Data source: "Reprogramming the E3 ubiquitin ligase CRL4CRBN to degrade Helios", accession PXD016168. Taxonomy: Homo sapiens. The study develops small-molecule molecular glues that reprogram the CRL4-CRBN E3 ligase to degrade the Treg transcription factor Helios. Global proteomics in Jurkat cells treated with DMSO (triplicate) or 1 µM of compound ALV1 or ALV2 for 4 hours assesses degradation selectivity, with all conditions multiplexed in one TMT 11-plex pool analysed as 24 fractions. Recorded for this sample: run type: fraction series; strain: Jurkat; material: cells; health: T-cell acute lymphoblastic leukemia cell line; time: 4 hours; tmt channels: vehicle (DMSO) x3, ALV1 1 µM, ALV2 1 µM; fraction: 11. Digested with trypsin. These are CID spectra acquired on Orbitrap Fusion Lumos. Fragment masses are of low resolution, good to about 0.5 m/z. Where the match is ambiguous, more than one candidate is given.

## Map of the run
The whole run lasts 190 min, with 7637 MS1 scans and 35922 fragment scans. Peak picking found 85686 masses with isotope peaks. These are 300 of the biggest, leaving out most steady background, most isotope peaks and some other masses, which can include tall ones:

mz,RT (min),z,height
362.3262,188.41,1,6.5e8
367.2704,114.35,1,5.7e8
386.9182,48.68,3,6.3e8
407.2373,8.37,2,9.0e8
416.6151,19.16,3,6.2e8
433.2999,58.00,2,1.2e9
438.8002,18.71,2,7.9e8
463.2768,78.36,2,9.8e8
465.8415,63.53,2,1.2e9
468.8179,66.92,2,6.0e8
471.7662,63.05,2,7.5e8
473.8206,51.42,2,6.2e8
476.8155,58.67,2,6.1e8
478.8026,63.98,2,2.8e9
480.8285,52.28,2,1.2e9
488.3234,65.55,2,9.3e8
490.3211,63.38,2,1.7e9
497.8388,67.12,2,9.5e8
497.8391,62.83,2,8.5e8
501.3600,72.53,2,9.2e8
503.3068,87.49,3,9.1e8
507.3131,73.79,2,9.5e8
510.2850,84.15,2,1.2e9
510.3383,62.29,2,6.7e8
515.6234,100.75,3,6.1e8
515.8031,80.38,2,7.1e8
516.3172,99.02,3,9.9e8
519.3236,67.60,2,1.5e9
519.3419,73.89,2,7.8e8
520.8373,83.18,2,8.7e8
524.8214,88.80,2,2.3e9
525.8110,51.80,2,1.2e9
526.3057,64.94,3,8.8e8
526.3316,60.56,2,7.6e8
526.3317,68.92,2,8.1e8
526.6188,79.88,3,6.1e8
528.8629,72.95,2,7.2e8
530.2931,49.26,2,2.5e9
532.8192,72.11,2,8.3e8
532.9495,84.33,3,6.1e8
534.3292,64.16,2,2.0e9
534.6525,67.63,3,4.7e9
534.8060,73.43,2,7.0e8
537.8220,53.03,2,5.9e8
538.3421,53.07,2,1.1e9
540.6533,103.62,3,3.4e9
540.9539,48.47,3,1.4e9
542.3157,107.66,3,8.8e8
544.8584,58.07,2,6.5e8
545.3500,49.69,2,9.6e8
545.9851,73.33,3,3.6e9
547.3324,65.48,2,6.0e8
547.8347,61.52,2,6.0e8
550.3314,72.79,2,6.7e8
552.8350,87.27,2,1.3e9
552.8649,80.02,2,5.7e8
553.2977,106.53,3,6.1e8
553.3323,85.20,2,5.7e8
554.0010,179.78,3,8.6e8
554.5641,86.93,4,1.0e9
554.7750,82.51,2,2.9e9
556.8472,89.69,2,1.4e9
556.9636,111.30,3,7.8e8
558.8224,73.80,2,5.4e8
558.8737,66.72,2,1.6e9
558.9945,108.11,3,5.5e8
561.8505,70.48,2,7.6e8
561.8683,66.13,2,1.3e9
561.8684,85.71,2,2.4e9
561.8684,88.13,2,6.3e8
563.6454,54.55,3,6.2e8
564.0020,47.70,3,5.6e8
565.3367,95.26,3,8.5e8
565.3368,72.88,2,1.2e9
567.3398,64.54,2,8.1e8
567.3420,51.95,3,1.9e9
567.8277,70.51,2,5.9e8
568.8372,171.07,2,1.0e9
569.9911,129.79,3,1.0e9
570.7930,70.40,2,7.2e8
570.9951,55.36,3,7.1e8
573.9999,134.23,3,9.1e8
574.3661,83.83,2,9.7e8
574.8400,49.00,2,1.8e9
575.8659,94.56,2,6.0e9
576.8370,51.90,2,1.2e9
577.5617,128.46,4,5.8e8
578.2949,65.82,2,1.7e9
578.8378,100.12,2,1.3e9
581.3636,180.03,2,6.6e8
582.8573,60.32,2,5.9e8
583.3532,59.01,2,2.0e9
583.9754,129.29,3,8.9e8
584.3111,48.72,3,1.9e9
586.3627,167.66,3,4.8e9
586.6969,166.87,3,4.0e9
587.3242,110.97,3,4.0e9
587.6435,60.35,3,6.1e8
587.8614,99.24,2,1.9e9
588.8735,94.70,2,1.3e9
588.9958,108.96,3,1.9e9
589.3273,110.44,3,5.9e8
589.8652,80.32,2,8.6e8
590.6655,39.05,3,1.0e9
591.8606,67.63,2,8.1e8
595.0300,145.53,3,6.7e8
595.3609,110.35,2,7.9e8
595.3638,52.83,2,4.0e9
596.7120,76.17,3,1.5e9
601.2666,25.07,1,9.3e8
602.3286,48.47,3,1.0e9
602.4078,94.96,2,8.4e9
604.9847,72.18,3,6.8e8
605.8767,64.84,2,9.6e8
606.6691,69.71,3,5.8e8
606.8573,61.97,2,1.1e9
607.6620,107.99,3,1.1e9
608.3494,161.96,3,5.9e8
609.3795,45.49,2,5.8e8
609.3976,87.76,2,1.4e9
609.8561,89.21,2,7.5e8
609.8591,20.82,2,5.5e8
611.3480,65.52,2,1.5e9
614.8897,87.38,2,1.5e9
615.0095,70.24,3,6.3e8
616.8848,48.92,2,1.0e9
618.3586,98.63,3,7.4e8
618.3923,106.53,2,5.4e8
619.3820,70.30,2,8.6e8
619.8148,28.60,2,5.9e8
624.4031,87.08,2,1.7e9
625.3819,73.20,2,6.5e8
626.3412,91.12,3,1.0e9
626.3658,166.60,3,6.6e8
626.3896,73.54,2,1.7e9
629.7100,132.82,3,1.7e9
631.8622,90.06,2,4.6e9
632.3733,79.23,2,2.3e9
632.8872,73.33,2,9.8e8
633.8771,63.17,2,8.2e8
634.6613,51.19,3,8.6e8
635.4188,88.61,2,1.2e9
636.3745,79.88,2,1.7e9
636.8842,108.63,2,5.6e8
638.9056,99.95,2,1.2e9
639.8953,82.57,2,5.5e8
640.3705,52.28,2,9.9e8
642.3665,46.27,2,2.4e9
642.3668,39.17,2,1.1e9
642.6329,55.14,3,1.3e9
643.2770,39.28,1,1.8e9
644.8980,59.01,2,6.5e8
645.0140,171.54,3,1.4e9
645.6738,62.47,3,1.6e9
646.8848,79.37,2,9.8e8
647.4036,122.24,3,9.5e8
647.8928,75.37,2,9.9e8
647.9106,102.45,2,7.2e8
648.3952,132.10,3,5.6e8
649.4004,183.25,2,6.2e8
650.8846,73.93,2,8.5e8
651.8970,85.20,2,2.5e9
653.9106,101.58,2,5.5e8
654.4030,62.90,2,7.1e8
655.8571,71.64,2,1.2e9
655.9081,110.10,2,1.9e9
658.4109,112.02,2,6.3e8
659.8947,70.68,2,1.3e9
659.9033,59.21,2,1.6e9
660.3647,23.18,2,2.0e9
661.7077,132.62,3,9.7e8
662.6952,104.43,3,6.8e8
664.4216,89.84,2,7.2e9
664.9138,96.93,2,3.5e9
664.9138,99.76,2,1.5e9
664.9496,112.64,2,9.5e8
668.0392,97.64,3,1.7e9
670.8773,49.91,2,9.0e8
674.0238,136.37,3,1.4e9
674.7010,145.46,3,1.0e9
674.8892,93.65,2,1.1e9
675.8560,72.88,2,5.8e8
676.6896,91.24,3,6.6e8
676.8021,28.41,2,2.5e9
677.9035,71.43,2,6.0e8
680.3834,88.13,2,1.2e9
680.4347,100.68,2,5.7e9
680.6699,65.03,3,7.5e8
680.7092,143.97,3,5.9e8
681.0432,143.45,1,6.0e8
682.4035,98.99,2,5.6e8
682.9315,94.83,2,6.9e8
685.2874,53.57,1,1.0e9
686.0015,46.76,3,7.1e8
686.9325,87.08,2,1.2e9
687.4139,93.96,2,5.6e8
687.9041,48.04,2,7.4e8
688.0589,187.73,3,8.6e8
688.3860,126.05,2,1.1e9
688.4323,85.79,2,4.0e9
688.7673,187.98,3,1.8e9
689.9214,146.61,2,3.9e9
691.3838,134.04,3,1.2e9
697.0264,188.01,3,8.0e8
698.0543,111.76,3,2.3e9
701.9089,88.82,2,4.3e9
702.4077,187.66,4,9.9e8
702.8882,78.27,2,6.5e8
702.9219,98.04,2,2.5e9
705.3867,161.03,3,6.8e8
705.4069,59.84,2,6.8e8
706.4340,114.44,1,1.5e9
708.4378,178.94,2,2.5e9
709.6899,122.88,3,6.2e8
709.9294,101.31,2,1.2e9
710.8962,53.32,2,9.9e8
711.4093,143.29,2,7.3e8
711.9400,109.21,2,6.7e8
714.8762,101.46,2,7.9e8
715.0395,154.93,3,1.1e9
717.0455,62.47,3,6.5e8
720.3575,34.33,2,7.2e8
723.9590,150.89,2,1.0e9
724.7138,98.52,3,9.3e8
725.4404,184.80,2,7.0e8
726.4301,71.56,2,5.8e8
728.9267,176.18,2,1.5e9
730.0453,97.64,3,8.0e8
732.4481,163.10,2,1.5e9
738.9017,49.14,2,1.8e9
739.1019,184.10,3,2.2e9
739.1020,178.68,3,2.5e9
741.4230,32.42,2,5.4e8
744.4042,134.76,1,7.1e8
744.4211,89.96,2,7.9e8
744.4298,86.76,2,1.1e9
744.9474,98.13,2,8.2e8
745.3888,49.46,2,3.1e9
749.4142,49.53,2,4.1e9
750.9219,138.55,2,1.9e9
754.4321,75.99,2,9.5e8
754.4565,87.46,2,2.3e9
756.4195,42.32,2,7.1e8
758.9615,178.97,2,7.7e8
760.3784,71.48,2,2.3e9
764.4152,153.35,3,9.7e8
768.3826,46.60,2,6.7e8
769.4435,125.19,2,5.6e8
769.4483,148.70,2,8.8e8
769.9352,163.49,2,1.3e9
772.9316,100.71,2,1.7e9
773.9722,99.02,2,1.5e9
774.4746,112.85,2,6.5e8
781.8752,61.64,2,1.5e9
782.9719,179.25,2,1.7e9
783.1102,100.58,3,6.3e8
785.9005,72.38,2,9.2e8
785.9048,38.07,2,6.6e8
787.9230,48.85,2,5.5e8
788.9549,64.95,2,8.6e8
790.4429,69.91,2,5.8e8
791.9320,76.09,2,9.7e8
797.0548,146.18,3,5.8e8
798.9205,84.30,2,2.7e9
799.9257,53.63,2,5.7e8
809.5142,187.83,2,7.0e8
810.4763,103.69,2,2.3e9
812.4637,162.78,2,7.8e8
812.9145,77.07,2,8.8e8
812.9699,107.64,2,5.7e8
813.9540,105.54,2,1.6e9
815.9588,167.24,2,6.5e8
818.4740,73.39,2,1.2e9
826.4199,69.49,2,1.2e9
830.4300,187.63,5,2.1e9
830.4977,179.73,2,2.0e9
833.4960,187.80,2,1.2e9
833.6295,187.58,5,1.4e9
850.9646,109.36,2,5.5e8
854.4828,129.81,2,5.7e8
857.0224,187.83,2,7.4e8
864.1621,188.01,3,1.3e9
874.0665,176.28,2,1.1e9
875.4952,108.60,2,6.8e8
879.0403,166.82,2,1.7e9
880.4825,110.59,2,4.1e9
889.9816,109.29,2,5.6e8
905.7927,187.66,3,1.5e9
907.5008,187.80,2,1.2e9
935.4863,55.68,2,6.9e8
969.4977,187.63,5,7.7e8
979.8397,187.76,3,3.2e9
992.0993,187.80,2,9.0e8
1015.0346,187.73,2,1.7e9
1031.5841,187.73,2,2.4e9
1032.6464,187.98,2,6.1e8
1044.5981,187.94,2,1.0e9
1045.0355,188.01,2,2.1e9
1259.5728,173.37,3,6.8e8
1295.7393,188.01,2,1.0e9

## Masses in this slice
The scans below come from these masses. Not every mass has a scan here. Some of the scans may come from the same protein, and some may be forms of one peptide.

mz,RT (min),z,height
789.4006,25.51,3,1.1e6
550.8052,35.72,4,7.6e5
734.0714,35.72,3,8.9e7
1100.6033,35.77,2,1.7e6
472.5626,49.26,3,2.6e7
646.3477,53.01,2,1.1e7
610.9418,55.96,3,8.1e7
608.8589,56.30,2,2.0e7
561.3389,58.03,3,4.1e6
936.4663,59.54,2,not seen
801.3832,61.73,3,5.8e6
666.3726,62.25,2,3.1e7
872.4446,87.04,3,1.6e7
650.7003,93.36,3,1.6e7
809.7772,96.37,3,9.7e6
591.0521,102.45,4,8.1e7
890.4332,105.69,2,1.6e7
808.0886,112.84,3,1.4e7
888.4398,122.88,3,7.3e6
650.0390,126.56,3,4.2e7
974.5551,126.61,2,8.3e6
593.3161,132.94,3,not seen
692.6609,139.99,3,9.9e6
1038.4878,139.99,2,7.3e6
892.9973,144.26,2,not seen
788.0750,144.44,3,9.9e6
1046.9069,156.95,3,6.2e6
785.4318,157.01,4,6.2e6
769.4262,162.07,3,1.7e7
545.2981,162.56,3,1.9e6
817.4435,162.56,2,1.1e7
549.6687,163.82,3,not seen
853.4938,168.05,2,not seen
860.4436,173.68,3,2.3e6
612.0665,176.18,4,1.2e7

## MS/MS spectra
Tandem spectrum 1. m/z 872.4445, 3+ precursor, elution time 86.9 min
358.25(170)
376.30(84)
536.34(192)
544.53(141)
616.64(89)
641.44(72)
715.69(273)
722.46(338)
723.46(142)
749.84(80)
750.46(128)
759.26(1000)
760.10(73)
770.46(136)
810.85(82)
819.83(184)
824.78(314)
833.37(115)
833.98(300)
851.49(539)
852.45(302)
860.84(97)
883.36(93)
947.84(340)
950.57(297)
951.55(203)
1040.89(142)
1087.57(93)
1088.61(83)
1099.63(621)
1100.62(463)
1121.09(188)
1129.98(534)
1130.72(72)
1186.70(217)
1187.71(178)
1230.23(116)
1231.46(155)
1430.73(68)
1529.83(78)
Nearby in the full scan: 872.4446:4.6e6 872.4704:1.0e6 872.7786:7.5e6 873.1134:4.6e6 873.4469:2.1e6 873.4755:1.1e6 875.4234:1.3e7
Peak labels:
- 376.30: y1 +K(+229.16)
- 536.34: y2 +C(+57.02)
- 722.46: y3 +W
- 851.49: y4 +E
- 950.57: y5 +V
- 1087.57: y6 +H
- 544.53: y6^2+
- 715.69: y10^2+
- 759.26: y11^2+ +S
- 1129.98: y18^2+
- 358.25: b1 +(+229.16)-Q
- 641.44: b4 +PSV
- 770.46: b5 +E
- 1099.63: b8 +TLD
- 1186.70: b9 +S
- 883.36: b15^2+
- 947.84: b16^2+ +E
- 1040.89: b17^2+ +W
- 749.84: y11-H2O^2+
- 833.37: b14^2+ or y4-H2O
- 723.46: y3 isotope
- 852.45: y4 isotope
- 951.55: y5 isotope
- 1100.62: b8 isotope
- 1187.71: b9 isotope
Assignment: (+229.16)-QPSVETLDSPTGSHVEWC(+57.02)K(+229.16) (very strong, 99%)

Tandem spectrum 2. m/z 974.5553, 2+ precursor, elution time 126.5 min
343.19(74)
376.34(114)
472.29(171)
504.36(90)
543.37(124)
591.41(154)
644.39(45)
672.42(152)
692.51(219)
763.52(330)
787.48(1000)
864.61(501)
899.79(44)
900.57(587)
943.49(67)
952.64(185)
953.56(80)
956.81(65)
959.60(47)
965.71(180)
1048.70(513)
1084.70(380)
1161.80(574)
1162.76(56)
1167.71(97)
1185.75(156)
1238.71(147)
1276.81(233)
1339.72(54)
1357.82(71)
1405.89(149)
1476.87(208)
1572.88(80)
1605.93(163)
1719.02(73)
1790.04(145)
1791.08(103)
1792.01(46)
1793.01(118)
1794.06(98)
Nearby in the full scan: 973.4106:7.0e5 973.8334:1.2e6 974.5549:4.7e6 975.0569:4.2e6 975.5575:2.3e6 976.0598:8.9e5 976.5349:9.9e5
Peak labels:
- 376.34: y1 +K(+229.16)
- 504.36: y2 +Q
- 591.41: y3 +S
- 692.51: y4 +T
- 763.52: y5 +A
- 864.61: y6 +T
- 1048.70: y8 +AL
- 1161.80: y9 +I
- 1276.81: y10 +D
- 1405.89: y11 +E
- 1476.87: y12 +A
- 1605.93: y13 +E
- 343.19: b1 +(+229.16)-L
- 472.29: b2 +E
- 543.37: b3 +A
- 672.42: b4 +E
- 787.48: b5 +D
- 900.57: b6 +I
- 1084.70: b8 +AL
- 1185.75: b9 +T
- 1357.82: b11 +AT
- 1572.88: b13 +SQ
- 959.60: y7-H2O
- 1167.71: b9-H2O
- 1238.71: b10-H2O
- 1339.72: b11-H2O
- 644.39: a4
- 943.49: a7
- 965.71: prec-H2O^2+
- 1162.76: y9 isotope
Assignment: (+229.16)-LEAEDIALTATSQK(+229.16) (very strong, 99%)

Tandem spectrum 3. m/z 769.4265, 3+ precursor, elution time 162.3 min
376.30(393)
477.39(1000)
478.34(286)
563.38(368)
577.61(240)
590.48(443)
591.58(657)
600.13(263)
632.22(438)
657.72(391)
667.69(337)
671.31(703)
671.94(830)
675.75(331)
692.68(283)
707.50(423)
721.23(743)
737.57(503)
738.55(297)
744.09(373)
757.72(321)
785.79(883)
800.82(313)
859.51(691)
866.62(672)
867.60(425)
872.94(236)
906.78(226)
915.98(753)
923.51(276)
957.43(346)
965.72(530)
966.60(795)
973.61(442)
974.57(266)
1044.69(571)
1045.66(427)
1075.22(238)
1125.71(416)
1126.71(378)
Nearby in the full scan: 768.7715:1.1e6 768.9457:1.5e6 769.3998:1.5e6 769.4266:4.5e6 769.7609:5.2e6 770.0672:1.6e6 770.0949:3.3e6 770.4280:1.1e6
Peak labels:
- 376.30: y1 +K(+229.16)
- 477.39: y2 +T
- 590.48: y3 +L
- 737.57: y4 +F
- 866.62: y5 +E
- 965.72: y6 +V
- 1125.71: y7 +C(+57.02)
- 632.22: y8^2+ +H
- 667.69: y9^2+ +A
- 872.94: y13^2+
- 563.38: b3 +(+229.16)-YAV
- 973.61: b7
- 1044.69: b8 +A
- 591.58: b9^2+ +H
- 671.31: b10^2+ +C(+57.02)
- 721.23: b11^2+ +V
- 785.79: b12^2+ +E
- 906.78: b14-H2O^2+
- 478.34: y2 isotope
- 738.55: y4 isotope
- 867.60: y5 isotope
- 974.57: b7 isotope
- 1045.66: b8 isotope
Assignment: (+229.16)-YAVPALEAHC(+57.02)VEFLTK(+229.16) (very strong, 99%)

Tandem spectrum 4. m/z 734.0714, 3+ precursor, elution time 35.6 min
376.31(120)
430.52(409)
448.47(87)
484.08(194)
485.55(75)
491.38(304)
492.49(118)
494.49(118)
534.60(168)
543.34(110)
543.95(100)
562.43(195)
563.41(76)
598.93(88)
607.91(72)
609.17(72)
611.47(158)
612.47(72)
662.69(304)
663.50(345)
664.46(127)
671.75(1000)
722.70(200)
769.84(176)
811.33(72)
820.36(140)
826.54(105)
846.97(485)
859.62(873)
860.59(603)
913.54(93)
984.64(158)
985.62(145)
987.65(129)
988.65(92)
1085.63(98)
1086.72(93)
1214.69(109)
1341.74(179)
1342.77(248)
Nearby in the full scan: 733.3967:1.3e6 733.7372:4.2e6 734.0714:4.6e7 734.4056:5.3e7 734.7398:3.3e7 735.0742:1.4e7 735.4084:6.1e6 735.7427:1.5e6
Peak labels:
- 376.31: y1 +K(+229.16)
- 491.38: y2 +D
- 562.43: y3 +A
- 663.50: y4 +T
- 859.62: y6 +PV
- 430.52: y6^2+
- 987.65: y7 +Q
- 609.17: y9^2+ +TQ
- 611.47: b4
- 826.54: b6 +SQ
- 913.54: b7 +S
- 984.64: b8 +A
- 1085.63: b9 +T
- 543.34: b9^2+
- 1341.74: b11 +QQ
- 671.75: b11^2+
- 769.84: b13^2+ +PV
- 820.36: b14^2+ +T
- 485.55: y7-H2O^2+
- 484.08: b8-H2O^2+
- 534.60: b9-H2O^2+
- 662.69: b11-H2O^2+
- 494.49: y7^2+ or b3-H2O
- 492.49: y2 isotope
- 563.41: y3 isotope
- 612.47: b4 isotope
- 664.46: y4 isotope
- 860.59: y6 isotope
- 988.65: y7 isotope
Assignment: (+229.16)-QGPVSQSATQQPVTADK(+229.16) (very strong, 99%)

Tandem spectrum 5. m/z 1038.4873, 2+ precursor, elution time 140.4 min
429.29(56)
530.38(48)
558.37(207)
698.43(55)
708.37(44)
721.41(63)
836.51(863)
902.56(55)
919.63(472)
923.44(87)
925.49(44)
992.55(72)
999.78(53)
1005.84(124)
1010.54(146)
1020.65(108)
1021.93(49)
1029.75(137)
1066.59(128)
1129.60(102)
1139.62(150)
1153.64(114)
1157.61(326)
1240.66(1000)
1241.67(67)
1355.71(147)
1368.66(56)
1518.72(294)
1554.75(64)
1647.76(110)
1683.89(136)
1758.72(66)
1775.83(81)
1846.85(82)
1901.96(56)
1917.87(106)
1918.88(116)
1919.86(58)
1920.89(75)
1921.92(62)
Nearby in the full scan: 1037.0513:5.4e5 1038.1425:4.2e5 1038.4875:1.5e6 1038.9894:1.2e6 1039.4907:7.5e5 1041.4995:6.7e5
Peak labels:
- 708.37: y5
- 919.63: y7 +PN
- 1066.59: y8 +F
- 1153.64: y9 +S
- 1240.66: y10 +S
- 1355.71: y11 +D
- 1518.72: y12 +Y
- 1647.76: y13 +E
- 1775.83: y14 +Q
- 429.29: b2 +(+229.16)-AQ
- 558.37: b3 +E
- 721.41: b4 +Y
- 836.51: b5 +D
- 923.44: b6 +S
- 1010.54: b7 +S
- 1157.61: b8 +F
- 1368.66: b10 +PN
- 1554.75: b11 +W
- 1683.89: b12 +E
- 1901.96: b14 +FA
- 902.56: y7-NH3
- 1758.72: y14-NH3
- 992.55: b7-H2O
- 1139.62: b8-H2O
- 530.38: a3
- 1129.60: a8
- 1029.75: prec-H2O^2+
- 1241.67: y10 isotope
Assignment: (+229.16)-AQEYDSSFPNWEFAR (very strong, 99%)

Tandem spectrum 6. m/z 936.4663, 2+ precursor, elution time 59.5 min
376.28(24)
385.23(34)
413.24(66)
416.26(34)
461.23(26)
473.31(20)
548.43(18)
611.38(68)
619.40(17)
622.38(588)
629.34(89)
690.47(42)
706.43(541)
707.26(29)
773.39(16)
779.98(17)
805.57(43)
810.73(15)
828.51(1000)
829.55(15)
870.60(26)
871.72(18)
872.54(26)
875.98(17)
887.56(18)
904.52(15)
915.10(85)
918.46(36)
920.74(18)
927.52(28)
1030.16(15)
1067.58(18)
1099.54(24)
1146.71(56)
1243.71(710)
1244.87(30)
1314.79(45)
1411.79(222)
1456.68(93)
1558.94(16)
Peak labels:
- 376.28: y1 +K(+229.16)
- 548.43: y3 +TA
- 690.47: y5 +AA
- 805.57: y6 +D
- 1146.71: y9 +PED
- 1243.71: y10 +P
- 622.38: y10^2+
- 1314.79: y11 +A
- 1411.79: y12 +P
- 706.43: y12^2+
- 828.51: y14^2+ +PF
- 461.23: b4
- 629.34: b6 +PA
- 1067.58: b10
- 611.38: b6-H2O
- 927.52: prec-H2O^2+
- 1244.87: y10 isotope
Assignment: SEPFPAPPEDDAATAK(+229.16) (very strong, 99%)

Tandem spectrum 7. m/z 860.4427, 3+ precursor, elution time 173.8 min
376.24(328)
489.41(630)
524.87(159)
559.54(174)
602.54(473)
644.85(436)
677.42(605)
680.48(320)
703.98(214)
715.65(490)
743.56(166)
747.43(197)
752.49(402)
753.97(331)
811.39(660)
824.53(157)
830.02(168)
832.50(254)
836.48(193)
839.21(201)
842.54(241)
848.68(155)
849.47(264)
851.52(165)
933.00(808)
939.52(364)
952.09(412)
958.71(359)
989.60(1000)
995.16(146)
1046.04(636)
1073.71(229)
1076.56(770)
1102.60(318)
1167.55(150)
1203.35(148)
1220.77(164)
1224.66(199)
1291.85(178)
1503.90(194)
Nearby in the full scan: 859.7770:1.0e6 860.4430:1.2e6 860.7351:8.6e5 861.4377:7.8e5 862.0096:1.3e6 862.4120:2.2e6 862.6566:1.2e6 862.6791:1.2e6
Peak labels:
- 376.24: y1 +K(+229.16)
- 489.41: y2 +L
- 602.54: y3 +I
- 715.65: y4 +L
- 958.71: y6 +NE
- 1073.71: y7 +D
- 1220.77: y8 +F
- 1291.85: y9 +A
- 703.98: y10^2+ +D
- 1503.90: y11 +P
- 752.49: y11^2+
- 952.09: y14^2+ +FDH
- 677.42: b4
- 824.53: b5 +F
- 939.52: b6 +D
- 1076.56: b7 +H
- 644.85: b9^2+ +PD
- 680.48: b10^2+ +A
- 753.97: b11^2+ +F
- 811.39: b12^2+ +D
- 933.00: b14^2+ +NE
- 989.60: b15^2+ +L
- 1046.04: b16^2+ +I
- 1102.60: b17^2+ +L
- 743.56: y11-H2O^2+
Assignment: (+229.16)-GQFN(+0.98)FDHPDAFDNELILK(+229.16) (strong, 85%); (+229.16)-GQ(+0.98)FNFDHPDAFDNELILK(+229.16) (very weak, 10%)
Localization is not certain.

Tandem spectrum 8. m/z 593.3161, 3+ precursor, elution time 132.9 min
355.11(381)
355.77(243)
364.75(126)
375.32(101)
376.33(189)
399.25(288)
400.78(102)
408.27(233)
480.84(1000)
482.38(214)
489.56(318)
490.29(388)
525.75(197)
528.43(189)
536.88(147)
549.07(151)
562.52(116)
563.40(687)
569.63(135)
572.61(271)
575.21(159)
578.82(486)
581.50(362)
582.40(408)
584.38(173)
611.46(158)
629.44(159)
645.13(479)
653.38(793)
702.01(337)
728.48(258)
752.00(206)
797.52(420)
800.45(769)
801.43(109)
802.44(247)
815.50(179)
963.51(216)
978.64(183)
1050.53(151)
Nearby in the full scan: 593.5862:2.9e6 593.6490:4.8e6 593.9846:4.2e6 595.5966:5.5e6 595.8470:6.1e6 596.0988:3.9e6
Peak labels:
- 375.32: y3 +VTR
- 490.29: y4 +D
- 653.38: y5 +Y
- 800.45: y6 +F
- 400.78: y6^2+
- 963.51: y7 +Y
- 482.38: y7^2+
- 1050.53: y8 +S
- 525.75: y8^2+
- 575.21: y9^2+ +V
- 528.43: b3 +(+229.16)-QAV
- 629.44: b4 +T
- 728.48: b5 +V
- 815.50: b6 +S
- 408.27: b6^2+
- 978.64: b7 +Y
- 563.40: b8^2+ +F
- 645.13: b9^2+ +Y
- 752.00: b11^2+ +DV
- 802.44: b12^2+ +T
- 611.46: b4-H2O
- 797.52: b6-H2O
- 399.25: b6-H2O^2+
- 480.84: b7-H2O^2+
- 801.43: y6 isotope
Assignment: (+229.16)-QAVTVSYFYDVTR (very strong, 99%)

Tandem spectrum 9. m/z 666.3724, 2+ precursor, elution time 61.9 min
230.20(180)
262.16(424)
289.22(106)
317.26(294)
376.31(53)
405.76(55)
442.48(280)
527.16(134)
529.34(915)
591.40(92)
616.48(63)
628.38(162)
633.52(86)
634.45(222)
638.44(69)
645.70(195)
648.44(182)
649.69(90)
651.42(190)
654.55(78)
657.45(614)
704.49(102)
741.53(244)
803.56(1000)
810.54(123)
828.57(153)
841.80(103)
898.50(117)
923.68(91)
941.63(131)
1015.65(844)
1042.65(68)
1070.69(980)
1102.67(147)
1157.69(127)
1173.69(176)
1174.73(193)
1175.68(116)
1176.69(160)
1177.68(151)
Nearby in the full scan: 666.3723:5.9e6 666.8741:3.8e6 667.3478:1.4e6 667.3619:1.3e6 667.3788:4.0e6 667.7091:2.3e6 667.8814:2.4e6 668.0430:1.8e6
Peak labels:
- 262.16: y2 +SR
- 591.40: y5 +SLE
- 704.49: y6 +L
- 803.56: y7 +V
- 1015.65: y9 +PD
- 317.26: b1 +(+229.16)-S
- 529.34: b3 +PD
- 628.38: b4 +V
- 741.53: b5 +L
- 828.57: b6 +S
- 941.63: b7 +L
- 1070.69: b8 +E
- 1157.69: b9 +S
- 810.54: b6-H2O
- 923.68: b7-H2O
- 289.22: a1
- 1042.65: a8
- 657.45: prec-H2O^2+
Assignment: (+229.16)-SPDVLSLESR (very strong, 99%)

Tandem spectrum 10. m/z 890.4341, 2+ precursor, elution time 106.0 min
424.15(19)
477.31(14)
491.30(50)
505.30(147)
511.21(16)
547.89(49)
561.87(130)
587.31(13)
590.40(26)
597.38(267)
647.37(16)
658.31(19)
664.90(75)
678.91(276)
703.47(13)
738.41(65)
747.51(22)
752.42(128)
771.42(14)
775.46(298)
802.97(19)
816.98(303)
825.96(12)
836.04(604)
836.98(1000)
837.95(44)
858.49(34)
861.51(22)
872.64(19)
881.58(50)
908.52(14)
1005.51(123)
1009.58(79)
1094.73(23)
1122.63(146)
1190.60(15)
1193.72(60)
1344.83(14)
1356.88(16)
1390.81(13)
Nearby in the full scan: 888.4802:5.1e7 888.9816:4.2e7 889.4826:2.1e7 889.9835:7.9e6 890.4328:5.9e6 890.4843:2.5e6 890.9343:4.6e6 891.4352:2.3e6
Peak labels:
- 587.31: y4
- 658.31: y5 +A
- 1005.51: y8 +PHI
- 477.31: b2 +(+229.16)-C(+57.02)S
- 590.40: b3 +L
- 647.37: b4 +G
- 775.46: b5 +Q
- 1009.58: b7 +PH
- 505.30: b7^2+
- 1122.63: b8 +I
- 561.87: b8^2+
- 1193.72: b9 +A
- 597.38: b9^2+
- 678.91: b10^2+ +Y
- 752.42: b11^2+ +F
- 816.98: b12^2+ +E
- 747.51: a5
- 1094.73: a8
- 881.58: prec-H2O^2+
Assignment: (+229.16)-C(+57.02)SLGQPHIAYFEE (very strong, 99%)

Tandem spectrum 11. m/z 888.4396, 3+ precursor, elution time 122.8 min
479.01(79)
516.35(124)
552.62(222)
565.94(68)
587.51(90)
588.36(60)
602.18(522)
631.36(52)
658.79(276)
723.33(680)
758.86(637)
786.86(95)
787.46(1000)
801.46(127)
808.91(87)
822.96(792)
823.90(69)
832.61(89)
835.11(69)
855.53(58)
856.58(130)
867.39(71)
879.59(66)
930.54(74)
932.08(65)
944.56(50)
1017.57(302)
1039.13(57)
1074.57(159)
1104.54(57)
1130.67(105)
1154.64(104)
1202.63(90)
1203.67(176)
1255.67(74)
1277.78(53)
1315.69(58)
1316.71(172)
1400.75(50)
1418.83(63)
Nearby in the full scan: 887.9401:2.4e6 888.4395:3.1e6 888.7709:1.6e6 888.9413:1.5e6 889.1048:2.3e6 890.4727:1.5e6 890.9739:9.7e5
Peak labels:
- 516.35: y4
- 631.36: y5 +D
- 801.46: y7 +GI
- 930.54: y8 +E
- 1154.64: y10 +HS
- 1255.67: y11 +T
- 1039.13: y19^2+
- 587.51: b3 +(+229.16)-LED
- 1130.67: b9
- 565.94: b9^2+
- 1277.78: b10 +F
- 867.39: b14^2+
- 932.08: b15^2+ +E
- 1074.57: b18^2+ +GID
- 1017.57: y9 or b8
Assignment: (+229.16)-LEDSGSAQLFMTHSEGIDLNNR (very strong, 99%)

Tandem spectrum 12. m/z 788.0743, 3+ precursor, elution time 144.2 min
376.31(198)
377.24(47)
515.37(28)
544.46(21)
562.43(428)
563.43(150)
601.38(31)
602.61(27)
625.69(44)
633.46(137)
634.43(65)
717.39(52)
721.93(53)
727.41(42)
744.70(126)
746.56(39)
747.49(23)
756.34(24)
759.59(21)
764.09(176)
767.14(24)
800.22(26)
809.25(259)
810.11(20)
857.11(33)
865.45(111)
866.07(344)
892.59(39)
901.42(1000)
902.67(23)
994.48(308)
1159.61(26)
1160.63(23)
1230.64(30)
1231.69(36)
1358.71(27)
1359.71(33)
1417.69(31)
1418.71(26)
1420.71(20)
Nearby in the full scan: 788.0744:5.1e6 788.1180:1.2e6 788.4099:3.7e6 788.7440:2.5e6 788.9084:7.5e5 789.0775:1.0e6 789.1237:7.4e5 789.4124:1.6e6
Peak labels:
- 376.31: y1 +K(+229.16)
- 562.43: y2 +W
- 633.46: y3 +A
- 746.56: y4 +L
- 515.37: b2 +(+229.16)-WV
- 1159.61: b8
- 1230.64: b9 +A
- 1358.71: b10 +Q
- 744.70: b11^2+ +E
- 809.25: b12^2+ +E
- 865.45: b13^2+ +L
- 901.42: b14^2+ +A
- 544.46: y2-H2O
- 377.24: y1 isotope
- 563.43: y2 isotope
- 634.43: y3 isotope
- 747.49: y4 isotope
- 1160.63: b8 isotope
Assignment: (+229.16)-WVQGNTDEAQEELAWK(+229.16) (very strong, 99%)

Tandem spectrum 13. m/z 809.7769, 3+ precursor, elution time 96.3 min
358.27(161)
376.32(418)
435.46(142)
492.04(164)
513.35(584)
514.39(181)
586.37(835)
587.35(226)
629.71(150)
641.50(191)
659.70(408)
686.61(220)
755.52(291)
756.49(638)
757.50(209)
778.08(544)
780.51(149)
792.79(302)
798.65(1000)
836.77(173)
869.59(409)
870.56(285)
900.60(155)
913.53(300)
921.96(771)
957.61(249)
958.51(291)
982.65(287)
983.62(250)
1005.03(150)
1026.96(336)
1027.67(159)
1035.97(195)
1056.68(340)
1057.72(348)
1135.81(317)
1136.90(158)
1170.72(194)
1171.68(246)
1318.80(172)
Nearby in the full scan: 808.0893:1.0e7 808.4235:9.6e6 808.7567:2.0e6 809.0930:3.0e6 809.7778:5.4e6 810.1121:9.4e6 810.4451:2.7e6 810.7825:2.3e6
Peak labels:
- 376.32: y1 +K(+229.16)
- 513.35: y2 +H
- 641.50: y3 +Q
- 755.52: y4 +N
- 869.59: y5 +N
- 435.46: y5^2+
- 982.65: y6 +L
- 492.04: y6^2+
- 629.71: y8^2+ +FQ
- 686.61: y9^2+ +N
- 836.77: y13^2+
- 921.96: y15^2+ +GI
- 1035.97: y17^2+ +ID
- 358.27: b1 +(+229.16)-Q
- 586.37: b3 +ID
- 756.49: b5 +GI
- 900.60: b7 +GS
- 957.61: b8 +G
- 1056.68: b9 +V
- 1170.72: b10 +N
- 659.70: b11^2+ +F
- 1026.96: b17^2+
- 514.39: y2 isotope
- 587.35: b3 isotope
- 757.50: b5 isotope
- 870.56: y5 isotope
Assignment: (+229.16)-QIDGIGSGVNFQLNNQHK(+229.16) (very strong, 99%)

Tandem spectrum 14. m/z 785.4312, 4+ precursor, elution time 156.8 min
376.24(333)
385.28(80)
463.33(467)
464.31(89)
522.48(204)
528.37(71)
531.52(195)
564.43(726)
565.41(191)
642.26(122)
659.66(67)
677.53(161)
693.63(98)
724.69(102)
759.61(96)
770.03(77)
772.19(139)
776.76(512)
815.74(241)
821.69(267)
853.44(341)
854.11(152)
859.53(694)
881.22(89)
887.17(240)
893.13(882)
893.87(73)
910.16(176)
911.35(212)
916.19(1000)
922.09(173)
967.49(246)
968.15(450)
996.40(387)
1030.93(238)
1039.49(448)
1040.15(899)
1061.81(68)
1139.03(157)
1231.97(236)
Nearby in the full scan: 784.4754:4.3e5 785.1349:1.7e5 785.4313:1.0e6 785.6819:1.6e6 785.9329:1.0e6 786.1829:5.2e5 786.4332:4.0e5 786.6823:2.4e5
Peak labels:
- 376.24: y1 +K(+229.16)
- 463.33: y2 +S
- 564.43: y3 +T
- 677.53: y4 +L
- 1061.81: y8
- 531.52: y8^2+
- 724.69: b9^2+
- 853.44: b11^2+ +EE
- 911.35: b12^2+ +D
- 967.49: b13^2+ +L
- 996.40: b14^2+ +G
- 1039.49: b15^2+ +S
- 1139.03: b17^2+ +PT
- 1231.97: b19^2+ +GE
- 1030.93: b15-H2O^2+ or b15-NH3^2+
- 464.31: y2 isotope
- 565.41: y3 isotope
Assignment: (+229.16)-LYEVAIDGK(+229.16)EEDLGSPTGELTSK(+229.16) (very strong, 99%)

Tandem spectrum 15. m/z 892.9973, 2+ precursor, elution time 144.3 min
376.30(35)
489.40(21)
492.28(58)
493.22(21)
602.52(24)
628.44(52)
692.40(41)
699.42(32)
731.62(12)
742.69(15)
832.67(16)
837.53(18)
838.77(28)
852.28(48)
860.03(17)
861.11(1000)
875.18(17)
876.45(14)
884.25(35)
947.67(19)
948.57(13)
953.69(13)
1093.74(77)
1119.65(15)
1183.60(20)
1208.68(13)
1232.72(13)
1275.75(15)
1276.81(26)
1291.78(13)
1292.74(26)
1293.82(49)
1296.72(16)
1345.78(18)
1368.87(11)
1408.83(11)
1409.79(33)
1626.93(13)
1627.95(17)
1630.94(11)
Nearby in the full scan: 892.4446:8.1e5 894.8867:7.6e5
Peak labels:
- 376.30: y1 +K(+229.16)
- 489.40: y2 +I
- 602.52: y3 +I
- 1093.74: y7
- 692.40: b4
- 1183.60: b8
- 1296.72: b9 +I
- 1409.79: b10 +I
- 884.25: prec-H2O^2+
Assignment: (+229.16)-SIM(+15.99)DNFTEIIK(+229.16) (strong, 90%)

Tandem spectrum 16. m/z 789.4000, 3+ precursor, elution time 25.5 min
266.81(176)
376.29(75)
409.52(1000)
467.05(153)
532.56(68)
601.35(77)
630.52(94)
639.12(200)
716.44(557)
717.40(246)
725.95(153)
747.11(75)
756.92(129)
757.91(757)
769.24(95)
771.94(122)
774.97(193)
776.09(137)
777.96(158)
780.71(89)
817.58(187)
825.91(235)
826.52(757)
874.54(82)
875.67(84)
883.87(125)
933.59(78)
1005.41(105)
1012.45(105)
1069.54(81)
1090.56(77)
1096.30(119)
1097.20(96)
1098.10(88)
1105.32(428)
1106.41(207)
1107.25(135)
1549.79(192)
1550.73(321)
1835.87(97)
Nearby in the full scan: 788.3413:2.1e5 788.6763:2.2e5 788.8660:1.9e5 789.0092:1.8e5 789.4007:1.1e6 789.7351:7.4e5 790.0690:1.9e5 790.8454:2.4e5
Peak labels:
- 376.29: y1 +K(+229.16)
- 532.56: y2 +R
- 266.81: y2^2+
- 817.58: y5 +GLD
- 409.52: y5^2+
- 467.05: y6^2+ +D
- 639.12: y9^2+ +NTE
- 747.11: y11^2+ +SE
- 825.91: y13^2+ +GT
- 883.87: y14^2+ +D
- 1012.45: y17^2+ +GTV
- 601.35: b4
- 716.44: b5 +D
- 874.54: b7 +GT
- 1090.56: b9 +SE
- 1549.79: b13
- 717.40: b5 isotope
Assignment: (+229.16)-NGTVDGTSENTEDGLDRK(+229.16) (very strong, 99%)

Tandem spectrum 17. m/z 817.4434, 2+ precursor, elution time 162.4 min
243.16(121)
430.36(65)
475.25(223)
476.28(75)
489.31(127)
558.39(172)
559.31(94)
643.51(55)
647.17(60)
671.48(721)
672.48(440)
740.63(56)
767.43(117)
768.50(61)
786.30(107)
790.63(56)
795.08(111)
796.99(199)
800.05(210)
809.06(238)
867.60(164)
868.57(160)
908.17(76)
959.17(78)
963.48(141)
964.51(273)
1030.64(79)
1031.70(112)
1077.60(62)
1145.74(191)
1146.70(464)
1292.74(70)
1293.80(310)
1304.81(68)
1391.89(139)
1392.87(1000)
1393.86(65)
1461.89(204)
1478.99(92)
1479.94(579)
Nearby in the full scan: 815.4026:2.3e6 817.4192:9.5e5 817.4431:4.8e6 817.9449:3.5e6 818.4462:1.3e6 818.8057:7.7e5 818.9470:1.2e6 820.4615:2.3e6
Peak labels:
- 243.16: y2 +SH
- 489.31: y4 +FV
- 767.43: y6 +YD
- 963.48: y8 +PV
- 430.36: b2 +(+229.16)-TV
- 558.39: b3 +Q
- 671.48: b4 +I
- 768.50: b5 +P
- 867.60: b6 +V
- 1030.64: b7 +Y
- 1145.74: b8 +D
- 1292.74: b9 +F
- 1391.89: b10 +V
- 1478.99: b11 +S
- 1461.89: b11-NH3
- 643.51: a4
- 740.63: a5
Assignment: (+229.16)-TVQIPVYDFVSH (very strong, 99%)

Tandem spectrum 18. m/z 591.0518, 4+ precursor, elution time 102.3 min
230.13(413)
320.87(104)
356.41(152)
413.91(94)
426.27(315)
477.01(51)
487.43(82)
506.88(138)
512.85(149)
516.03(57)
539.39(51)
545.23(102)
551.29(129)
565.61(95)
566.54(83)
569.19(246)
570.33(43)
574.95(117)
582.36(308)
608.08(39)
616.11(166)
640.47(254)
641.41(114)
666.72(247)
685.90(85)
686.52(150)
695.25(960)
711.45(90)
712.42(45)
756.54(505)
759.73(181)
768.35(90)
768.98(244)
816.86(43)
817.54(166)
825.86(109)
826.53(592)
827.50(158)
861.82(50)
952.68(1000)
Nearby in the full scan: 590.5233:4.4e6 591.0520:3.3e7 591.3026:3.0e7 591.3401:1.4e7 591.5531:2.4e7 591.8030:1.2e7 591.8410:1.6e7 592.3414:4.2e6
Peak labels:
- 230.13: y3^2+ +HM(+15.99)R
- 565.61: y9^2+
- 616.11: y10^2+ +T
- 666.72: y11^2+ +T
- 695.25: y12^2+ +G
- 768.35: y13^2+ +F
- 825.86: y14^2+ +D
- 861.82: y15^2+ +A
- 574.95: y15^3+
- 640.47: b4
- 320.87: b4^2+
- 711.45: b5 +A
- 356.41: b5^2+
- 826.53: b6 +D
- 487.43: b7^2+ +F
- 516.03: b8^2+ +G
- 685.90: y12-H2O^2+
- 816.86: y14-H2O^2+
- 608.08: b10-H2O^2+
- 551.29: y14^3+ or b3-H2O
- 641.41: b4 isotope
- 712.42: b5 isotope
- 827.50: b6 isotope
Assignment: (+229.16)-LPEAADFGTTSSLHFVHM(+15.99)R (very strong, 99%)

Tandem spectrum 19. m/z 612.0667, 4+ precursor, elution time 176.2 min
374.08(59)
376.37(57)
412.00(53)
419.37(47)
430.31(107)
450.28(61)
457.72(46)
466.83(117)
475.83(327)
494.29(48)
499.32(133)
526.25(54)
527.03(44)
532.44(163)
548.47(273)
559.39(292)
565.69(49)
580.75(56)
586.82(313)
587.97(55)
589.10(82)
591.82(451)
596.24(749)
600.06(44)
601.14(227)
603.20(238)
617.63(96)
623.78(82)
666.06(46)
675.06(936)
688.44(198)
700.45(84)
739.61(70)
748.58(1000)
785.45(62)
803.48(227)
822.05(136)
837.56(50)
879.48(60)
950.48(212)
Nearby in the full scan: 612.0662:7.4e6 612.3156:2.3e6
Peak labels:
- 450.28: y3 +FQR
- 700.45: y5 +HL
- 837.56: y6 +H
- 419.37: y6^2+
- 532.44: y8^2+ +IL
- 589.10: y9^2+ +L
- 617.63: y10^2+ +G
- 675.06: y11^2+ +D
- 822.05: y13^2+ +M(+15.99)F
- 548.47: y13^3+
- 879.48: y14^2+ +D
- 586.82: y14^3+
- 430.31: b2 +(+229.16)-SL
- 559.39: b3 +E
- 688.44: b4 +E
- 803.48: b5 +D
- 785.45: b5-H2O
- 475.83: y7^2+ or b6^2+
- 748.58: y12^2+ or b11^2+
- 950.48: b6 or y7
Assignment: (+229.16)-SLEEDM(+15.99)FDGLILHHLFQR (very strong, 99%)

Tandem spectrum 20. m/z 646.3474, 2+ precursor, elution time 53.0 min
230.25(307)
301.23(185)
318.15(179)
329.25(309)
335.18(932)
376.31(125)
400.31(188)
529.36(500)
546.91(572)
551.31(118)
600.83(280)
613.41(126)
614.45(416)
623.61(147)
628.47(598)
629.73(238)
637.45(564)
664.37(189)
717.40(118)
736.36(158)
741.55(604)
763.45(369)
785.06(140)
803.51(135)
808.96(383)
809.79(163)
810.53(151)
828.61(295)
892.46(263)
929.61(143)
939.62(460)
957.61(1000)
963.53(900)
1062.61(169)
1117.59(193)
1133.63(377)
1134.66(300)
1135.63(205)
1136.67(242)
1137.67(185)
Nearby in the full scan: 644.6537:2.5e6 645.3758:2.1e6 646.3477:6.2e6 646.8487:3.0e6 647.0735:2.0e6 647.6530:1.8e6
Peak labels:
- 335.18: y2 +C(+57.02)R
- 551.31: y4 +SE
- 664.37: y5 +L
- 763.45: y6 +V
- 892.46: y7 +E
- 963.53: y8 +A
- 329.25: b1 +(+229.16)-V
- 400.31: b2 +A
- 529.36: b3 +E
- 628.47: b4 +V
- 741.55: b5 +L
- 828.61: b6 +S
- 957.61: b7 +E
- 1117.59: b8 +C(+57.02)
- 318.15: y2-NH3
- 810.53: b6-H2O
- 939.62: b7-H2O
- 301.23: a1
- 929.61: a7
- 637.45: prec-H2O^2+
Assignment: (+229.16)-VAEVLSEC(+57.02)R (very strong, 99%)

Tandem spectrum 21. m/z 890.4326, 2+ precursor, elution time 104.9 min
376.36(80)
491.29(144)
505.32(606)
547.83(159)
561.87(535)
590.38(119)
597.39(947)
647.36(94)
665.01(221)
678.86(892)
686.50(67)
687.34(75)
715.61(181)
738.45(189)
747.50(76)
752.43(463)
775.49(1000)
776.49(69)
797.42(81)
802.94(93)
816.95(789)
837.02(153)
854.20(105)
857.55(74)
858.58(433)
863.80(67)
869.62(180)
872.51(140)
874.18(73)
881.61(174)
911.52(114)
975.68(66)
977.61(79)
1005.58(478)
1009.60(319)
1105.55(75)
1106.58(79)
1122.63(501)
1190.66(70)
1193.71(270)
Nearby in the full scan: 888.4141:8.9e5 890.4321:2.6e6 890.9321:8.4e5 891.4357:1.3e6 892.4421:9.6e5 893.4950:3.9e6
The same precursor as scan 10. Recurring here: that scan's b8, b8^2+, b9, b9^2+, b10^2+, b11^2+, b12^2+ and y8.
Peak labels:
- 1005.58: y8
- 1190.66: y10 +GQ
- 590.38: b3 +(+229.16)-C(+57.02)SL
- 647.36: b4 +G
- 775.49: b5 +Q
- 872.51: b6 +P
- 1009.60: b7 +H
- 505.32: b7^2+
- 1122.63: b8 +I
- 561.87: b8^2+
- 1193.71: b9 +A
- 597.39: b9^2+
- 678.86: b10^2+ +Y
- 752.43: b11^2+ +F
- 816.95: b12^2+ +E
- 1105.55: b8-NH3
- 747.50: a5
- 881.61: prec-H2O^2+
- 776.49: b5 isotope
Assignment: (+229.16)-C(+57.02)SLGQPHIAYFEE (very strong, 99%)

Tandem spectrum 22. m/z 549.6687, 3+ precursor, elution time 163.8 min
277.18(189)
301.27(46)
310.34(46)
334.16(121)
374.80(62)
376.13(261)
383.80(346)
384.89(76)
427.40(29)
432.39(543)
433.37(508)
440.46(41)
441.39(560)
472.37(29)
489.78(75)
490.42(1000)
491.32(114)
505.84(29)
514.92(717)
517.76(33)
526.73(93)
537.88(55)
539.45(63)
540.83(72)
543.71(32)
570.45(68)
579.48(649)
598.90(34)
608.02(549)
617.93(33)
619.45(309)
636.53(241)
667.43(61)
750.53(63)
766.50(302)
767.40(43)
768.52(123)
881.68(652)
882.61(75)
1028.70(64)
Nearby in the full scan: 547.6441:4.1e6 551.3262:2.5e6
Peak labels:
- 433.37: y2 +GK(+229.16)
- 490.42: y3 +G
- 619.45: y4 +E
- 310.34: y4^2+
- 766.50: y5 +F
- 383.80: y5^2+
- 539.45: b3 +(+229.16)-PLV
- 667.43: b4 +Q
- 334.16: b4^2+
- 768.52: b5 +T
- 881.68: b6 +I
- 441.39: b6^2+
- 1028.70: b7 +F
- 514.92: b7^2+
- 579.48: b8^2+ +E
- 608.02: b9^2+ +G
- 636.53: b10^2+ +G
- 472.37: y3-H2O
- 374.80: y5-H2O^2+
- 750.53: b5-H2O
- 432.39: b6-H2O^2+
- 505.84: b7-H2O^2+
- 570.45: b8-H2O^2+
- 598.90: b9-H2O^2+
- 491.32: y3 isotope
- 767.40: y5 isotope
- 882.61: b6 isotope
Assignment: (+229.16)-PLVQTIFEGGK(+229.16) (very strong, 99%)

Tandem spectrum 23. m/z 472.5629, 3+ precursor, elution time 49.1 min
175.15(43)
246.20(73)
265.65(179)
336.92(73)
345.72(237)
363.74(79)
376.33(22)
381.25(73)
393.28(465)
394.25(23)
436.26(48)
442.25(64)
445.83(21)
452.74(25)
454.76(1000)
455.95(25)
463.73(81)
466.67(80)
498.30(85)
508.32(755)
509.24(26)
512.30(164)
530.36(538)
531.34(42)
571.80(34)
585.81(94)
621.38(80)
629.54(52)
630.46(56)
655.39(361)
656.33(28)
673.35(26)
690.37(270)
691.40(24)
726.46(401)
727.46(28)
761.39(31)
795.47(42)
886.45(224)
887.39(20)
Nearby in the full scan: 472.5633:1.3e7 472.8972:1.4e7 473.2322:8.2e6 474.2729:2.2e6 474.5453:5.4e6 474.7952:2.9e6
Peak labels:
- 175.15: y1 +R
- 246.20: y2 +A
- 530.36: y4 +HF
- 265.65: y4^2+
- 690.37: y5 +C(+57.02)
- 345.72: y5^2+
- 761.39: y6 +A
- 381.25: y6^2+
- 454.76: y7^2+ +F
- 508.32: b2 +(+229.16)-YD
- 655.39: b3 +F
- 726.46: b4 +A
- 363.74: b4^2+
- 886.45: b5 +C(+57.02)
- 585.81: b7^2+ +HF
- 621.38: b8^2+ +A
- 376.33: y3-NH3
- 673.35: y5-NH3
- 393.28: y3 or b1
- 512.30: y8^2+ or b6^2+
- 509.24: b2 isotope
- 531.34: y4 isotope
- 656.33: b3 isotope
- 691.40: y5 isotope
- 727.46: b4 isotope
- 887.39: b5 isotope
Assignment: (+229.16)-YDFAC(+57.02)HFAR (very strong, 99%)

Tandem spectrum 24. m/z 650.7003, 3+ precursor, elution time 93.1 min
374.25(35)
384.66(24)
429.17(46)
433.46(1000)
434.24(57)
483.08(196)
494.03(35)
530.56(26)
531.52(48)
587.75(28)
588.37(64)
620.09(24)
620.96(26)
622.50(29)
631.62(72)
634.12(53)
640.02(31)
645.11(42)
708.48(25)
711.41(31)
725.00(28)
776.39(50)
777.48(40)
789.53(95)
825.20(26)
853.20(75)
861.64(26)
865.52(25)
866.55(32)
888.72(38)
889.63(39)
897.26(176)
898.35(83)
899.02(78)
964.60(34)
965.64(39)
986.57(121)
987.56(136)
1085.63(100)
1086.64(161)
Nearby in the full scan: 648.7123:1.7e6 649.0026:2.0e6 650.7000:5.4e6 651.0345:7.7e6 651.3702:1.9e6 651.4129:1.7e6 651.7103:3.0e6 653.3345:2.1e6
Peak labels:
- 374.25: y3 +QAR
- 776.39: y6 +SWE
- 889.63: y7 +L
- 986.57: y8 +P
- 494.03: y8^2+
- 1085.63: y9 +V
- 865.52: b3 +(+229.16)-K(+229.16)YD
- 433.46: b3^2+
- 964.60: b4 +V
- 483.08: b4^2+
- 631.62: b7^2+ +PLS
- 853.20: b10^2+ +WEQ
- 888.72: b11^2+ +A
Assignment: (+229.16)-K(+229.16)YDVPLSWEQAR (very strong, 99%)

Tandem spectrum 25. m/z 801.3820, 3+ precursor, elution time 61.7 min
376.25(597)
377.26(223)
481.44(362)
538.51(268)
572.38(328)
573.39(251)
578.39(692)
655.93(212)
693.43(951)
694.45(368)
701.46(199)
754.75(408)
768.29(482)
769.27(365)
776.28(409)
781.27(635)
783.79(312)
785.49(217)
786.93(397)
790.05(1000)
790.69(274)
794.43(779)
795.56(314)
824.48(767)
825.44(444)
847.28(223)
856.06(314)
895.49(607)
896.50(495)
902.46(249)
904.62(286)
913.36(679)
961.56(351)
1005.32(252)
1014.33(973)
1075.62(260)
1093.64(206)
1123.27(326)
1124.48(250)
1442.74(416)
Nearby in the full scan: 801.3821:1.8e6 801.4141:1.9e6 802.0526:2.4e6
Peak labels:
- 376.25: y1 +K(+229.16)
- 578.39: y3 +SD
- 693.43: y4 +D
- 824.48: y5 +M
- 961.56: y6 +H
- 481.44: y6^2+
- 754.75: y11^2+
- 794.43: b5
- 895.49: b6 +T
- 1093.64: b8 +PT
- 790.05: b12^2+
- 913.36: b14^2+ +MD
- 1014.33: b16^2+ +SD
- 538.51: b8-H2O^2+ or y7^2+
- 1075.62: y7 or b8-H2O
- 694.45: y4 isotope
- 795.56: b5 isotope
- 825.44: y5 isotope
Assignment: (+229.16)-FTNSDTPTSFNHMDSDK(+229.16) (very strong, 99%)

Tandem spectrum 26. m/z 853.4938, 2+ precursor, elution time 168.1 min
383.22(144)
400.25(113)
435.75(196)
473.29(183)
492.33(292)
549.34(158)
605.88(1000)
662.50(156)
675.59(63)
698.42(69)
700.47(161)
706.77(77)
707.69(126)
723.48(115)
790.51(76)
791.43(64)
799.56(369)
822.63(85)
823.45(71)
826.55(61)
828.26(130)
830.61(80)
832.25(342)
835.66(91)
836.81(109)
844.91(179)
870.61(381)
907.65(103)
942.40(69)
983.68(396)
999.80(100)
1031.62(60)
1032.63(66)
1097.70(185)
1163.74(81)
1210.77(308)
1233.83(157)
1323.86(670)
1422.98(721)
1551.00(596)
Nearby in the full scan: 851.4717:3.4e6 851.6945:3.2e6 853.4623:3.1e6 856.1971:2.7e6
Peak labels:
- 383.22: y3 +VQH
- 723.48: y6 +NLI
- 907.65: y8 +AI
- 1233.83: y11 +NLV
- 473.29: b3 +(+229.16)-GAD
- 700.47: b5 +NL
- 799.56: b6 +V
- 870.61: b7 +A
- 983.68: b8 +I
- 1097.70: b9 +N
- 1210.77: b10 +L
- 1323.86: b11 +I
- 1422.98: b12 +V
- 1551.00: b13 +Q
- 844.91: prec-H2O^2+
Assignment: (+229.16)-GADNLVAINLIVQH (very strong, 99%)

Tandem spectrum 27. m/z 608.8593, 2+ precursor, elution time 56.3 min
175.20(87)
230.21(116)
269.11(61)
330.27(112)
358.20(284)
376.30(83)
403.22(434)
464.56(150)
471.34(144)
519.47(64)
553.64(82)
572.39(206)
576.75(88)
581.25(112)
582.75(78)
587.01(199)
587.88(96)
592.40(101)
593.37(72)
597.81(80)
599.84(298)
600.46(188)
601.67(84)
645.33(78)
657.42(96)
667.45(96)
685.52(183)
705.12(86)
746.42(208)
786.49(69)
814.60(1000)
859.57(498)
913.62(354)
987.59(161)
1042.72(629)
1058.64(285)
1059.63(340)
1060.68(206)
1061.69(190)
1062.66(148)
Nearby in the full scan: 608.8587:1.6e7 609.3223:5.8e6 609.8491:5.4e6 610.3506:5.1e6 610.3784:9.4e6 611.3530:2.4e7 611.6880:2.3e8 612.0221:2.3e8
Peak labels:
- 175.20: y1 +R
- 403.22: y3 +VE
- 645.33: y5 +LE
- 746.42: y6 +T
- 859.57: y7 +L
- 358.20: b1 +(+229.16)-Q
- 471.34: b2 +L
- 572.39: b3 +T
- 685.52: b4 +L
- 814.60: b5 +E
- 913.62: b6 +V
- 1042.72: b7 +E
- 667.45: b4-H2O
- 330.27: a1
- 786.49: a5
- 599.84: prec-H2O^2+
Assignment: (+229.16)-QLTLEVER (very strong, 99%)

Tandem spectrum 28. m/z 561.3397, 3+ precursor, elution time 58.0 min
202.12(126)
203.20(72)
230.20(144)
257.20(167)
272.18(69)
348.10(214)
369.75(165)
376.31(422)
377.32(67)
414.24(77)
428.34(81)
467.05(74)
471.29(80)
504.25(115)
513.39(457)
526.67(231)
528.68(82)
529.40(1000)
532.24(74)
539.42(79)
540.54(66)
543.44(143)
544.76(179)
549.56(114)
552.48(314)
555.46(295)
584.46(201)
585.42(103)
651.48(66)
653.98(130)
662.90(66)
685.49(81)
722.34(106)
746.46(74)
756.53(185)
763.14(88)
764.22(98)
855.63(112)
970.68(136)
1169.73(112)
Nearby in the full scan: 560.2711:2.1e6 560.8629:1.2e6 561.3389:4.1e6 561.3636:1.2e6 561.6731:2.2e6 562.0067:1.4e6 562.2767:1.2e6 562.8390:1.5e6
Peak labels:
- 376.31: y1 +K(+229.16)
- 513.39: y2 +H
- 257.20: y2^2+
- 414.24: y5^2+ +DQA
- 662.90: y10^2+
- 471.29: b2 +(+229.16)-QI
- 685.49: b4 +LT
- 756.53: b5 +A
- 855.63: b6 +V
- 428.34: b6^2+
- 970.68: b7 +D
- 1169.73: b9 +QA
- 369.75: b5-H2O^2+
- 584.46: y3 or b3
- 653.98: b10^2+ or y10-H2O^2+
- 555.46: prec-H2O^3+
- 377.32: y1 isotope
Assignment: (+229.16)-QILTAVDQAHK(+229.16) (very strong, 99%)

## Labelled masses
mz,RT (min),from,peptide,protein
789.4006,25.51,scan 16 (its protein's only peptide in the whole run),(+229.16)-NGTVDGTSENTEDGLDRK(+229.16),LCORL (rests on one peptide)
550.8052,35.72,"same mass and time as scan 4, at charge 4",(+229.16)-QGPVSQSATQQPVTADK(+229.16),WAC
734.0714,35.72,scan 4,(+229.16)-QGPVSQSATQQPVTADK(+229.16),WAC
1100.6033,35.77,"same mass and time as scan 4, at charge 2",(+229.16)-QGPVSQSATQQPVTADK(+229.16),WAC
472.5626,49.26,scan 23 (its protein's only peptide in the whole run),(+229.16)-YDFAC(+57.02)HFAR,IKZF5 (rests on one peptide)
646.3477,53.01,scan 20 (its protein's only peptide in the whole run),(+229.16)-VAEVLSEC(+57.02)R,TRPC4AP (rests on one peptide)
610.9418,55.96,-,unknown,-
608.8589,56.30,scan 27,(+229.16)-QLTLEVER,CEP135
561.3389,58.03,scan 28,(+229.16)-QILTAVDQAHK(+229.16),PIK3R4
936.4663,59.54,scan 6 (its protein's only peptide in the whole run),SEPFPAPPEDDAATAK(+229.16),KATNB1 (rests on one peptide)
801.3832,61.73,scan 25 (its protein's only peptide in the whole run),(+229.16)-FTNSDTPTSFNHMDSDK(+229.16),TOR1AIP2 (rests on one peptide)
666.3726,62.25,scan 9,(+229.16)-SPDVLSLESR,CEP135
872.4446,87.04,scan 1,(+229.16)-QPSVETLDSPTGSHVEWC(+57.02)K(+229.16),MTMR1
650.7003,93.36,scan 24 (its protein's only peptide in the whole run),(+229.16)-K(+229.16)YDVPLSWEQAR,MCM3AP (rests on one peptide)
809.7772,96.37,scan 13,(+229.16)-QIDGIGSGVNFQLNNQHK(+229.16),FBXO4
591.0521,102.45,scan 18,(+229.16)-LPEAADFGTTSSLHFVHM(+15.99)R,GRSF1
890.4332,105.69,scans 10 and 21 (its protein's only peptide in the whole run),(+229.16)-C(+57.02)SLGQPHIAYFEE,NMI (rests on one peptide)
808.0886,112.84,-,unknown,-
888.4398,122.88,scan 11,(+229.16)-LEDSGSAQLFMTHSEGIDLNNR,AKAP10
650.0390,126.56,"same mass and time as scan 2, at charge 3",(+229.16)-LEAEDIALTATSQK(+229.16),PARVG
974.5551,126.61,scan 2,(+229.16)-LEAEDIALTATSQK(+229.16),PARVG
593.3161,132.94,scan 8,(+229.16)-QAVTVSYFYDVTR,HOMER2
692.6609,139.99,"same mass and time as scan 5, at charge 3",(+229.16)-AQEYDSSFPNWEFAR,KIF2C
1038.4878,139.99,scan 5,(+229.16)-AQEYDSSFPNWEFAR,KIF2C
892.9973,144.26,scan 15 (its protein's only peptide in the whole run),(+229.16)-SIM(+15.99)DNFTEIIK(+229.16),MED22 (rests on one peptide)
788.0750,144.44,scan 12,(+229.16)-WVQGNTDEAQEELAWK(+229.16),AKAP10
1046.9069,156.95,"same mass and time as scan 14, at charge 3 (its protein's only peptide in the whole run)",(+229.16)-LYEVAIDGK(+229.16)EEDLGSPTGELTSK(+229.16),SMG8 (rests on one peptide)
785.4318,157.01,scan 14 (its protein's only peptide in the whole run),(+229.16)-LYEVAIDGK(+229.16)EEDLGSPTGELTSK(+229.16),SMG8 (rests on one peptide)
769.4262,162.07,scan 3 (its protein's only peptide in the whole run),(+229.16)-YAVPALEAHC(+57.02)VEFLTK(+229.16),BTBD1 (rests on one peptide)
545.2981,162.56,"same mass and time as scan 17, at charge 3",(+229.16)-TVQIPVYDFVSH,UCK2
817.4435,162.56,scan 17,(+229.16)-TVQIPVYDFVSH,UCK2
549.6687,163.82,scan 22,(+229.16)-PLVQTIFEGGK(+229.16),KIF2C
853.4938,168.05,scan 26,(+229.16)-GADNLVAINLIVQH,UCK2
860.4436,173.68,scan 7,(+229.16)-GQFN(+0.98)FDHPDAFDNELILK(+229.16) (site uncertain),UCK2
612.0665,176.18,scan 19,(+229.16)-SLEEDM(+15.99)FDGLILHHLFQR,PARVG

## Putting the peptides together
- Scans 2 and 19: 2 peptides of Gamma-parvin (PARVG, Q9HBI0). These scans cover residues 67-84 and 90-103 of its 331 residues.
- Scans 5 and 22: 2 peptides of Kinesin-like protein KIF2C (KIF2C, Q99661). These scans cover residues 220-234 and 331-341 of its 725 residues.
- Scans 7, 17 and 26: 3 peptides of Uridine-cytidine kinase 2 (UCK2, Q9BZX2). These scans cover residues 79-96, 106-117 and 211-224 of its 261 residues.
- Scans 9 and 27: 2 peptides of Centrosomal protein of 135 kDa (CEP135, Q66GS9). These scans cover residues 253-262 and 419-426 of its 1140 residues.
- Scans 11 and 12: 2 peptides of A-kinase anchor protein 10, mitochondrial (AKAP10, O43572). These scans cover residues 207-228 and 622-637 of its 662 residues.